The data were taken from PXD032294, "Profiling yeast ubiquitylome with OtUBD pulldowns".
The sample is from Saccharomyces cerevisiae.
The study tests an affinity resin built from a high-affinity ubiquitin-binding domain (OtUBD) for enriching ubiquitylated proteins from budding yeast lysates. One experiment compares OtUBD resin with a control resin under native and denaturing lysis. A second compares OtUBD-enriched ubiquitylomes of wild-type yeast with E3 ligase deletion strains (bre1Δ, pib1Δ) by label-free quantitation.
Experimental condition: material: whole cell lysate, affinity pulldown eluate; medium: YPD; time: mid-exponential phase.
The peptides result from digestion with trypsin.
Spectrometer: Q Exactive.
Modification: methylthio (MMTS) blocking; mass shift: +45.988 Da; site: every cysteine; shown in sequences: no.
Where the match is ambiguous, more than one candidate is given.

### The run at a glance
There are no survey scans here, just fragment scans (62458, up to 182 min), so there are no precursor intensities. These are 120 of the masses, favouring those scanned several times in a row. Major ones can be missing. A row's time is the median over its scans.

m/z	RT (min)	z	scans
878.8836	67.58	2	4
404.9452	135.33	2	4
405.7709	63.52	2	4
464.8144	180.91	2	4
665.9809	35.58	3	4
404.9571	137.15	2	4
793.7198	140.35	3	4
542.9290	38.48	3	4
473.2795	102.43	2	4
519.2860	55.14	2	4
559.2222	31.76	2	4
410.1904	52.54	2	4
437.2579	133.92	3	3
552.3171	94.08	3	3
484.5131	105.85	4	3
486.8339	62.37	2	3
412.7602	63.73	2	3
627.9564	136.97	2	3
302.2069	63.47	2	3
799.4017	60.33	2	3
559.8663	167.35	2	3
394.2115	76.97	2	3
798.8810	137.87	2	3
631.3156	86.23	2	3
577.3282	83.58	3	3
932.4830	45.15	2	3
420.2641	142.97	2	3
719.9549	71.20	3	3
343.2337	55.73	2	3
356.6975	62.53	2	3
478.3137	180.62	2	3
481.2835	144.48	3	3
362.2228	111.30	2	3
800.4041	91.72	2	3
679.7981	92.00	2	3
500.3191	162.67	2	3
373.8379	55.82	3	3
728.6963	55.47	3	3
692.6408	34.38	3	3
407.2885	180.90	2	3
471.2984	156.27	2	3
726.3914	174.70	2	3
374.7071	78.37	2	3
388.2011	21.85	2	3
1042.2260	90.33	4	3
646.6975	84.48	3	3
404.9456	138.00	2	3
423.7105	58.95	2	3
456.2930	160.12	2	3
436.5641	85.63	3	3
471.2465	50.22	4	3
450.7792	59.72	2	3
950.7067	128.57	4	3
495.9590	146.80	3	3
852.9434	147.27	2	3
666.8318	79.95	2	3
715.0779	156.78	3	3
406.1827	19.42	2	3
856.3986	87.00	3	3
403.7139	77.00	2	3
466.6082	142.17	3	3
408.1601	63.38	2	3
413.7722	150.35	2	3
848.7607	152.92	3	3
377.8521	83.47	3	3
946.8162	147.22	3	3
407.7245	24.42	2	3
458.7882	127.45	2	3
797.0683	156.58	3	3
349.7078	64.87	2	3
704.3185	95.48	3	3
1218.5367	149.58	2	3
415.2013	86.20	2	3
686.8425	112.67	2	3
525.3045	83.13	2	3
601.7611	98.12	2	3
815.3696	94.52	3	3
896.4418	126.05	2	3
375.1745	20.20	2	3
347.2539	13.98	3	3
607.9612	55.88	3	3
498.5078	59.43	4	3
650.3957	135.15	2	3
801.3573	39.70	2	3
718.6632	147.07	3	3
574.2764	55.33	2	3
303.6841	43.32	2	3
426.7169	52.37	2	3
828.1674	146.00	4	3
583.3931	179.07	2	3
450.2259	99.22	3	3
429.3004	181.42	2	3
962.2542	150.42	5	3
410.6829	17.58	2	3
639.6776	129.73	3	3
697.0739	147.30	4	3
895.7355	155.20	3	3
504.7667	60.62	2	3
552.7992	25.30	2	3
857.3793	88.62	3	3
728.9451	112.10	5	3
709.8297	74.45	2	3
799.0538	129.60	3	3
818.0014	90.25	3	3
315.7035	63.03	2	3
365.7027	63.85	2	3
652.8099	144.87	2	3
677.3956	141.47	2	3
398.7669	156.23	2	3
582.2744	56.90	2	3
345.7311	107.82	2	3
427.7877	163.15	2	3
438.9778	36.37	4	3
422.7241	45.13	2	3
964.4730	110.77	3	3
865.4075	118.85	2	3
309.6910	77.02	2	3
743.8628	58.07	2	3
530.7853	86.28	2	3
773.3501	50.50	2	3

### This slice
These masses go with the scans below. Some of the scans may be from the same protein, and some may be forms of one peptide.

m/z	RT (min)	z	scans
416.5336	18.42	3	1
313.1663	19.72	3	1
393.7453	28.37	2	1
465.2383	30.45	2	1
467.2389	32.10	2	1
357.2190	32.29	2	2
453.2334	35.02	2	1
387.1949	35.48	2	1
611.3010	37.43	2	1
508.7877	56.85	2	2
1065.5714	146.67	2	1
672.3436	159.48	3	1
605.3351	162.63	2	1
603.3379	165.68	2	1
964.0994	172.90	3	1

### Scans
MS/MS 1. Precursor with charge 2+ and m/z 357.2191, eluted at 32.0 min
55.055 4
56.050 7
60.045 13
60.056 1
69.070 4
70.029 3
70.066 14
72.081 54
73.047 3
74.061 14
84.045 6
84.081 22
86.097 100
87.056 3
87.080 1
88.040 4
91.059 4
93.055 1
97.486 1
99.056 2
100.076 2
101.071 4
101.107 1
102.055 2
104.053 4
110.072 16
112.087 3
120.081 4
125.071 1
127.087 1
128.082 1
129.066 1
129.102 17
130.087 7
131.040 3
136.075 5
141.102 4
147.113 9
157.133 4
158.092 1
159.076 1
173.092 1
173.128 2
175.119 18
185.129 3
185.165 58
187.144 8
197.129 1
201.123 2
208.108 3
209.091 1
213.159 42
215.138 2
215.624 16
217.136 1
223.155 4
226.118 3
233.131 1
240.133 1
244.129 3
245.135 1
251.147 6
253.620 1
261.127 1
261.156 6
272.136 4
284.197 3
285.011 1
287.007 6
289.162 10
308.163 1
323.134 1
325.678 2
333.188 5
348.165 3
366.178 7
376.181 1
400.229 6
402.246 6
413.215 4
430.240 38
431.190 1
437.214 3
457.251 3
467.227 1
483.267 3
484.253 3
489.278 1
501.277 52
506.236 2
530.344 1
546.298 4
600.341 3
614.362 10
Sequences that fit:
1. VLAPGTR (99%)
Identified fragments: 70.066 [P immonium] | 72.081 [V immonium] | 74.061 [T immonium] | 86.097 [L/I immonium] | 112.087 [R-NH3 immonium] | 157.133 [LA-CO internal] | 158.092 [y1-NH3] | 159.076 [GT internal] | 175.119 [y1] | 185.129 [LA internal] | 185.165 [a2] | 213.159 [b2] | 215.624 [y4++] | 226.118 [APG internal] | 284.197 [b3] | 333.188 [y3] | 413.215 [y4-NH3] | 430.240 [y4] | 483.267 [y5-H2O] | 484.253 [y5-NH3] | 501.277 [y5] | 614.362 [y6]

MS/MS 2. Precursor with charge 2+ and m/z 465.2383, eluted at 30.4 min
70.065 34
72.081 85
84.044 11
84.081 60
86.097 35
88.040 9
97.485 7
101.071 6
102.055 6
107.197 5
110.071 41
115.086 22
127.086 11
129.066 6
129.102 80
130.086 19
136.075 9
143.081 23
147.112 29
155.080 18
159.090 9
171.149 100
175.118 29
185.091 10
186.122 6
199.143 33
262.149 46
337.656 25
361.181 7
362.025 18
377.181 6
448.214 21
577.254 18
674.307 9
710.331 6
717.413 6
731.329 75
Sequences that fit:
1. VVGPEADSR (99%)
Identified fragments: 70.065 [P immonium] | 72.081 [V immonium] | 84.044 [E-H2O immonium] | 88.040 [D immonium] | 102.055 [E immonium] | 127.086 [GP-CO internal] | 155.080 [GP internal] | 171.149 [a2] | 175.118 [y1] | 199.143 [b2] | 262.149 [y2] | 337.656 [y6++] | 448.214 [y4] | 577.254 [y5] | 674.307 [y6] | 731.329 [y7]

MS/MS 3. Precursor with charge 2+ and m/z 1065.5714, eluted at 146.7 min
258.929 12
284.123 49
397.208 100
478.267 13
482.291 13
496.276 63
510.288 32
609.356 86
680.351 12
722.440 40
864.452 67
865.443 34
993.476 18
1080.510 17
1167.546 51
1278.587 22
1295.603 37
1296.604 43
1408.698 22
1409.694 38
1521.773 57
Sequences that fit:
1. IPADLVLLQSSEPSGESFIK (99%)
Identified fragments: 284.123 [PAD internal] | 397.208 [b4] | 482.291 [a5] | 496.276 [PADLV internal] | 510.288 [b5] | 609.356 [b6] | 680.351 [y6] | 722.440 [b7] | 864.452 [y8] | 993.476 [y9] | 1080.510 [y10] | 1167.546 [y11] | 1278.587 [y12-NH3] | 1295.603 [y12] | 1296.604 [y12 13C] | 1408.698 [y13] | 1521.773 [y14]

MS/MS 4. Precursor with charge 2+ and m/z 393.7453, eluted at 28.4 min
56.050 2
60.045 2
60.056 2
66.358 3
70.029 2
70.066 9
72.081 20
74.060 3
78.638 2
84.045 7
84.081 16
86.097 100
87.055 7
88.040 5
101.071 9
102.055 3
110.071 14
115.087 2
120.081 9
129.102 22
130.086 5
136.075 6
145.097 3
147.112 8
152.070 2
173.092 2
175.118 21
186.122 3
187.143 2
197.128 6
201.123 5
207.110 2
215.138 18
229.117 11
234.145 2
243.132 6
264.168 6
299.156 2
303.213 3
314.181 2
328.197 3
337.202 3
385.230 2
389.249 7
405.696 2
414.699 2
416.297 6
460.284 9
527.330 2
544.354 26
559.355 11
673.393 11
Sequences that fit:
1. LNVALTR (75%)
Identified fragments: 72.081 [V immonium] | 74.060 [T immonium] | 86.097 [L/I immonium] | 87.055 [N immonium] | 175.118 [y1] | 187.143 [LT-CO internal] | 197.128 [LT-H2O internal] | 215.138 [LT internal] | 328.197 [y6-H2O++] | 337.202 [y6++] | 385.230 [prec-NH3++] | 389.249 [y3] | 460.284 [y4] | 559.355 [y5] | 673.393 [y6]

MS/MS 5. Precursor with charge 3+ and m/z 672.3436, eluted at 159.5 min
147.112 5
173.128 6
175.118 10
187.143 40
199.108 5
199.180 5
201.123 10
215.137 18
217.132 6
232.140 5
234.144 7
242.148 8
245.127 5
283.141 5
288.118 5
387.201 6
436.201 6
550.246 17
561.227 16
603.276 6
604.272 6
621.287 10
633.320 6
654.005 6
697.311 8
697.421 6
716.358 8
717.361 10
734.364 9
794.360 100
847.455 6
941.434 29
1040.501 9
Sequences that fit:
1. TLNYEILQVFPFNSDSK (99%)
Identified fragments: 147.112 [y1] | 187.143 [a2] | 215.137 [b2] | 217.132 [FP-CO internal] | 234.144 [y2] | 242.148 [LQ internal] | 245.127 [FP internal] | 436.201 [y4] | 550.246 [y5] | 561.227 [PFNSD internal] | 603.276 [b5-H2O] | 621.287 [b5] | 697.311 [y6] | 716.358 [b6-H2O] | 734.364 [b6] | 794.360 [y7] | 847.455 [b7] | 941.434 [y8] | 1040.501 [y9]

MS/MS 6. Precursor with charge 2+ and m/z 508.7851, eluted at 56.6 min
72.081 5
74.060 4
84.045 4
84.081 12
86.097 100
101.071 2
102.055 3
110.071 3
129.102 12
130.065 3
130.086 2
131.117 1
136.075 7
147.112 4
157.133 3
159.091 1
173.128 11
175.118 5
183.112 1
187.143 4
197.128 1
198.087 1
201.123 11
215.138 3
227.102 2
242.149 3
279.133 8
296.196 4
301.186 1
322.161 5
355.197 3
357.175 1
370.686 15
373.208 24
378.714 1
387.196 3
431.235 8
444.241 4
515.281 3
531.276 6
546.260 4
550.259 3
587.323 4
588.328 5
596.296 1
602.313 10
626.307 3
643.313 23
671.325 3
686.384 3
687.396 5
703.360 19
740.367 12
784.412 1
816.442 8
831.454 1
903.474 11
Sequences that fit:
1. ISITASAPEK (99%)
Identified fragments: 74.060 [T immonium] | 84.045 [E-H2O immonium] | 84.081 [K-NH3 immonium] | 86.097 [L/I immonium] | 102.055 [E immonium] | 129.102 [y1-H2O] | 130.086 [y1-NH3] | 147.112 [y1] | 173.128 [a2] | 183.112 [b2-H2O] | 187.143 [IT-CO internal] | 197.128 [IT-H2O internal] | 201.123 [b2] | 215.138 [IT internal] | 227.102 [PE internal] | 296.196 [b3-H2O] | 355.197 [y3-H2O] | 373.208 [y3] | 444.241 [y4] | 531.276 [y5] | 602.313 [y6] | 703.360 [y7] | 816.442 [y8] | 903.474 [y9]

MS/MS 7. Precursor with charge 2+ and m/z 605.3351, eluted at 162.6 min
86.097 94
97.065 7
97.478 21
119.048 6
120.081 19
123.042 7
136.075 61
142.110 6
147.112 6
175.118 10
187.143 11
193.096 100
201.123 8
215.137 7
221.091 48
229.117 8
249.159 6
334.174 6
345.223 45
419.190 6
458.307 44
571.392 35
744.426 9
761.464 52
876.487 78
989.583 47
Sequences that fit:
1. GYLDW[Trp->Kynurenin]LLGLR (90%)
Identified fragments: 86.097 [L/I immonium] | 136.075 [Y immonium] | 175.118 [y1] | 193.096 [a2] | 201.123 [LD-CO internal] | 221.091 [b2] | 229.117 [LD internal] | 334.174 [b3] | 345.223 [y3] | 419.190 [LDW[Trp->Kynurenin] internal] | 458.307 [y4] | 571.392 [y5] | 761.464 [y6] | 876.487 [y7] | 989.583 [y8]

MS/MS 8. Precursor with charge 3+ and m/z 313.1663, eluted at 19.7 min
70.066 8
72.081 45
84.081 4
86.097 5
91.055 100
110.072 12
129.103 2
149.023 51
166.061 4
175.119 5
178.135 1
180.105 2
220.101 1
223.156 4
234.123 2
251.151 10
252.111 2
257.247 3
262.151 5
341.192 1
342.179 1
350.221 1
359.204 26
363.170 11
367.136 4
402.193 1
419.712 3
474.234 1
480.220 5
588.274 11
Sequences that fit:
1. VLHNDPSR (99%)
Identified fragments: 70.066 [P immonium] | 72.081 [V immonium] | 86.097 [L/I immonium] | 110.072 [H immonium] | 175.119 [y1] | 180.105 [y3++] | 223.156 [LH-CO internal] | 251.151 [LH internal] | 252.111 [HN internal] | 262.151 [y2] | 341.192 [y3-H2O] | 342.179 [y3-NH3] | 350.221 [b3] | 359.204 [y3] | 363.170 [y6++] | 367.136 [HND internal] | 419.712 [y7++] | 474.234 [y4] | 480.220 [LHND internal] | 588.274 [y5]

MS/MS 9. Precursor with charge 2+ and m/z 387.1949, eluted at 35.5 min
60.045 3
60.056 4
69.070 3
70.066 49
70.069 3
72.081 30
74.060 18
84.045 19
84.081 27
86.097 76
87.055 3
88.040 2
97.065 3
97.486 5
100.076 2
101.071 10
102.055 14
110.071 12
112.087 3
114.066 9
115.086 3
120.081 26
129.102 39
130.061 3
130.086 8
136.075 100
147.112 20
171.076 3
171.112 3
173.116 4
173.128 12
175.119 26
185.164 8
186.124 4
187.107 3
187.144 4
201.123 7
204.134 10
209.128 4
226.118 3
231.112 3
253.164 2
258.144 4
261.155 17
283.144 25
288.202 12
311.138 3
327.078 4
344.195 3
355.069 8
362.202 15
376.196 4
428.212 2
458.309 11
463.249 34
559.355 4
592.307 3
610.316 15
Sequences that fit:
1. YFTTGGK (99%)
Identified fragments: 74.060 [T immonium] | 84.081 [K-NH3 immonium] | 120.081 [F immonium] | 129.102 [y1-H2O] | 130.086 [y1-NH3] | 136.075 [Y immonium] | 147.112 [y1] | 186.124 [y2-H2O] | 187.107 [y2-NH3] | 204.134 [y2] | 261.155 [y3] | 283.144 [a2] | 311.138 [b2] | 344.195 [y4-H2O] | 362.202 [y4] | 463.249 [y5] | 592.307 [y6-H2O] | 610.316 [y6]

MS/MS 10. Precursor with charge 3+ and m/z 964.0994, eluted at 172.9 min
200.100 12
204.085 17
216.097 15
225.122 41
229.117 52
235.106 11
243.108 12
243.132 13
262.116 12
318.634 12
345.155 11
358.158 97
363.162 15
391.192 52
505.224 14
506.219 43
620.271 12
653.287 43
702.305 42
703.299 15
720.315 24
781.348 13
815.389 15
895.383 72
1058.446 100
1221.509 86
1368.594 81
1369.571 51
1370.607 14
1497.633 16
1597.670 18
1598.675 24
Sequences that fit:
1. [Acetyl]-SLDFNTLAQNFTQFYYNQFDTDR (99%)
Identified fragments: 200.100 [AQ internal] | 216.097 [NT internal] | 225.122 [b2-H2O] | 229.117 [LD internal] | 243.108 [QN internal] | 243.132 [b2] | 262.116 [FN internal] | 318.634 [y5-NH3++] | 345.155 [FNT-H2O internal] | 358.158 [b3] | 363.162 [FNT internal] | 391.192 [y3] | 505.224 [b4] | 506.219 [y4] | 653.287 [y5] | 702.305 [b6-H2O] | 720.315 [b6] | 781.348 [y6] | 815.389 [b7-H2O] | 895.383 [y7] | 1058.446 [y8] | 1221.509 [y9] | 1368.594 [y10] | 1597.670 [y12] | 1598.675 [y12 13C]

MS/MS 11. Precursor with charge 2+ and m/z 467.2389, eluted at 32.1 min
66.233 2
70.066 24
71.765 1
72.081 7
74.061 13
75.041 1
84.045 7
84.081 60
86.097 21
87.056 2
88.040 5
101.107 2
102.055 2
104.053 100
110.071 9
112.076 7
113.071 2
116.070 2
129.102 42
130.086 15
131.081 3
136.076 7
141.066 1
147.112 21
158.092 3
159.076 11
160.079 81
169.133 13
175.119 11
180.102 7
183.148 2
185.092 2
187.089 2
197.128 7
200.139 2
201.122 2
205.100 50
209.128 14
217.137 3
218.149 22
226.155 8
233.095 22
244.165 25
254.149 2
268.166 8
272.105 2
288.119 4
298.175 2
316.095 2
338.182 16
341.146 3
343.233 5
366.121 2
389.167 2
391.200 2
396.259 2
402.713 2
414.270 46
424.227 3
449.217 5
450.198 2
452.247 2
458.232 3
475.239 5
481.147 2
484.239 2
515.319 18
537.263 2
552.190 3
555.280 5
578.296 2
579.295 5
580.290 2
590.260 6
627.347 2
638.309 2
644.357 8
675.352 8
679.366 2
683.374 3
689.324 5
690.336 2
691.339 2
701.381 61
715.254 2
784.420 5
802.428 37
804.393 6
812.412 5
Sequences that fit:
1. MTGETPVAK (99%)
Identified fragments: 70.066 [P immonium] | 72.081 [V immonium] | 74.061 [T immonium] | 84.045 [E-H2O immonium] | 84.081 [K-NH3 immonium] | 101.107 [K immonium] | 102.055 [E immonium] | 104.053 [M immonium] | 129.102 [y1-H2O] | 130.086 [y1-NH3] | 131.081 [TG-CO internal] | 141.066 [TG-H2O internal] | 147.112 [y1] | 159.076 [TG internal] | 169.133 [PV-CO internal] | 197.128 [PV internal] | 200.139 [y2-H2O] | 201.122 [y2-NH3] | 205.100 [a2] | 218.149 [y2] | 233.095 [b2] | 268.166 [PVA internal] | 272.105 [b3-H2O] | 288.119 [TGE internal] | 298.175 [TPV internal] | 389.167 [TGET internal] | 396.259 [y4-H2O] | 414.270 [y4] | 458.232 [prec-H2O++] | 515.319 [y5] | 644.357 [y6] | 683.374 [y7-H2O] | 701.381 [y7] | 784.420 [y8-H2O] | 802.428 [y8]

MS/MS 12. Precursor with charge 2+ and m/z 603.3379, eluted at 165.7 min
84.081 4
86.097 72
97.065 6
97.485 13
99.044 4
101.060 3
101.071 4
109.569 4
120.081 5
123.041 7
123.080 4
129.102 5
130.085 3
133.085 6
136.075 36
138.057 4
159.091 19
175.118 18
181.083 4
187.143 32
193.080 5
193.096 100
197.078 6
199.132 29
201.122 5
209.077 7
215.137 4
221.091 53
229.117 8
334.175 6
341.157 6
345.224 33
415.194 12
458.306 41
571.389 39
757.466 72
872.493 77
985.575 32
Compared with scan 7, this peptide measures about 3.99 Da lighter. Recurring here: scan 7's b2, b3, y1, y3, y4 and y5. Shifted by that mass: that scan's y6 to 757.466, y7 to 872.493, y8 to 985.575.
Sequences that fit:
1. GYLDWLLGLR (99%)
Identified fragments: 86.097 [L/I immonium] | 136.075 [Y immonium] | 159.091 [W immonium] | 175.118 [y1] | 193.096 [a2] | 201.122 [LD-CO internal] | 221.091 [b2] | 229.117 [LD internal] | 334.175 [b3] | 345.224 [y3] | 415.194 [LDW internal] | 458.306 [y4] | 571.389 [y5] | 757.466 [y6] | 872.493 [y7] | 985.575 [y8]

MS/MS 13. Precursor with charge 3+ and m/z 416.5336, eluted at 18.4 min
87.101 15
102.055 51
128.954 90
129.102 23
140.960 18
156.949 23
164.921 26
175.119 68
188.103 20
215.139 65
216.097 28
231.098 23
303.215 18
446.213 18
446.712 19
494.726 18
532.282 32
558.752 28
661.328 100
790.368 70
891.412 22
Sequences that fit:
1. IENTEEDNKR (99%)
Identified fragments: 102.055 [E immonium] | 175.119 [y1] | 188.103 [NT-CO internal] | 215.139 [a2] | 216.097 [NT internal] | 231.098 [TE internal] | 303.215 [y2] | 446.213 [y7++] | 446.712 [y7++ 13C] | 494.726 [y8-NH3++] | 532.282 [y4] | 558.752 [y9-H2O++] | 661.328 [y5] | 790.368 [y6] | 891.412 [y7]

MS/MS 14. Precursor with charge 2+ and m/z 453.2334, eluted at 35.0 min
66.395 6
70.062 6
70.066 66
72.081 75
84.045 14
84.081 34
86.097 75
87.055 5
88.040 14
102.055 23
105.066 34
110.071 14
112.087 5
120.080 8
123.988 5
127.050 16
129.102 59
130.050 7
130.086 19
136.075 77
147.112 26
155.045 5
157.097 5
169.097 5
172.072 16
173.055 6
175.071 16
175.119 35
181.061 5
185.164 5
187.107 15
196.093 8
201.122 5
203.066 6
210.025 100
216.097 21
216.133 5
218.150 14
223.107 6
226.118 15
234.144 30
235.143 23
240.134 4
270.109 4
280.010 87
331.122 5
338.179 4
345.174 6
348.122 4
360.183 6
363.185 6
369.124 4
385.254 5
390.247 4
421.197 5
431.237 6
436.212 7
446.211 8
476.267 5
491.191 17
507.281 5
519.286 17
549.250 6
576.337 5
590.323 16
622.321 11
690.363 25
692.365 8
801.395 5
Sequences that fit:
1. SQDVLESK (99%)
Identified fragments: 72.081 [V immonium] | 84.045 [E-H2O immonium] | 84.081 [K-NH3 immonium] | 86.097 [L/I immonium] | 88.040 [D immonium] | 102.055 [E immonium] | 129.102 [y1-H2O] | 130.086 [y1-NH3] | 147.112 [y1] | 216.097 [b2] | 216.133 [y2-H2O] | 234.144 [y2] | 331.122 [b3] | 345.174 [y3-H2O] | 363.185 [y3] | 476.267 [y4] | 690.363 [y6] | 801.395 [y7-NH3]

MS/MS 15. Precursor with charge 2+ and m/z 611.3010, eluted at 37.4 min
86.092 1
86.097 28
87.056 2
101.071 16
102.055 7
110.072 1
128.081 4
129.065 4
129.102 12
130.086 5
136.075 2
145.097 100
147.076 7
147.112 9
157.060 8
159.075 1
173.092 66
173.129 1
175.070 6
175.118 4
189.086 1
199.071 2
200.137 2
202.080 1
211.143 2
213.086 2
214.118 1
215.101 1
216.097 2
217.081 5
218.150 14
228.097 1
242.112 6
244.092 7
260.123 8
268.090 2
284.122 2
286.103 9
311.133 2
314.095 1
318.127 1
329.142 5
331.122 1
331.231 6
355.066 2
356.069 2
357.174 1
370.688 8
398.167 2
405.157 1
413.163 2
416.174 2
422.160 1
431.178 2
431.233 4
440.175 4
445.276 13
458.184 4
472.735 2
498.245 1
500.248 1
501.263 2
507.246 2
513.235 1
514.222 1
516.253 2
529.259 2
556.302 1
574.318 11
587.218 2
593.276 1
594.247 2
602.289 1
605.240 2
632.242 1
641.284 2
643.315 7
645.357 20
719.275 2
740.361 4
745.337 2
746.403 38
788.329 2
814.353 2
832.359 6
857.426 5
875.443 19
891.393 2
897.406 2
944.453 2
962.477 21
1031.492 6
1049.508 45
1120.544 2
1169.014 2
Sequences that fit:
1. TASSETAENIAK (99%)
Identified fragments: 86.097 [L/I immonium] | 87.056 [N immonium] | 102.055 [E immonium] | 129.102 [y1-H2O] | 130.086 [y1-NH3] | 145.097 [a2] | 147.076 [SS-CO internal] | 147.112 [y1] | 157.060 [SS-H2O internal] | 159.075 [AS internal] | 173.092 [b2] | 175.070 [SS internal] | 189.086 [SE-CO internal] | 199.071 [SE-H2O internal] | 200.137 [y2-H2O] | 216.097 [EN-CO internal] | 217.081 [SE internal] | 218.150 [y2] | 242.112 [b3-H2O] | 244.092 [EN internal] | 260.123 [b3] | 318.127 [SET internal] | 329.142 [b4-H2O] | 331.231 [y3] | 357.174 [ENI internal] | 416.174 [TAEN internal] | 431.178 [ETAE internal] | 445.276 [y4] | 458.184 [b5-H2O] | 472.735 [y9-H2O++] | 516.253 [y10-H2O++] | 556.302 [y5-H2O] | 574.318 [y5] | 602.289 [prec-H2O++] | 645.357 [y6] | 746.403 [y7] | 857.426 [y8-H2O] | 875.443 [y8] | 962.477 [y9] | 1031.492 [y10-H2O] | 1049.508 [y10] | 1120.544 [y11]

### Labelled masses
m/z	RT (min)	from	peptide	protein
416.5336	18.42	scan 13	IENTEEDNKR	SPA2
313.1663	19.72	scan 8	VLHNDPSR	ARP2
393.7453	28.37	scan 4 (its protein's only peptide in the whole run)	LNVALTR (uncertain)	ECM32, if the peptide is right (rests on one peptide)
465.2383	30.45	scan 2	VVGPEADSR	SPA2
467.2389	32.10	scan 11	MTGETPVAK	YHM2
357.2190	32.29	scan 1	VLAPGTR	ARO8
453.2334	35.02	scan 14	SQDVLESK	FUN30
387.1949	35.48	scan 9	YFTTGGK	ENV9
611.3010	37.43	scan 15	TASSETAENIAK	NPA3
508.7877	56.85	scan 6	ISITASAPEK	NEO1
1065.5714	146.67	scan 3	IPADLVLLQSSEPSGESFIK	NEO1
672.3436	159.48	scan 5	TLNYEILQVFPFNSDSK	NEO1
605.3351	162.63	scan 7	GYLDW[Trp->Kynurenin]LLGLR	ARO8
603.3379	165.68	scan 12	GYLDWLLGLR	ARO8
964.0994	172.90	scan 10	[Acetyl]-SLDFNTLAQNFTQFYYNQFDTDR	NTF2

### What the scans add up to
- Scans 1, 7 and 12: 2 peptides of Aromatic/aminoadipate aminotransferase 1 (ARO8, P53090). These scans cover residues 306-312 and 356-365 of its 500 residues.
- Scans 2 and 13: 2 peptides of Protein SPA2 (SPA2, P23201). These scans cover residues 692-701 and 926-934 of its 1466 residues.
- Scans 3, 5 and 6: 3 peptides of Phospholipid-transporting ATPase NEO1 (NEO1, P40527). These scans cover residues 284-303, 334-343 and 629-645 of its 1151 residues.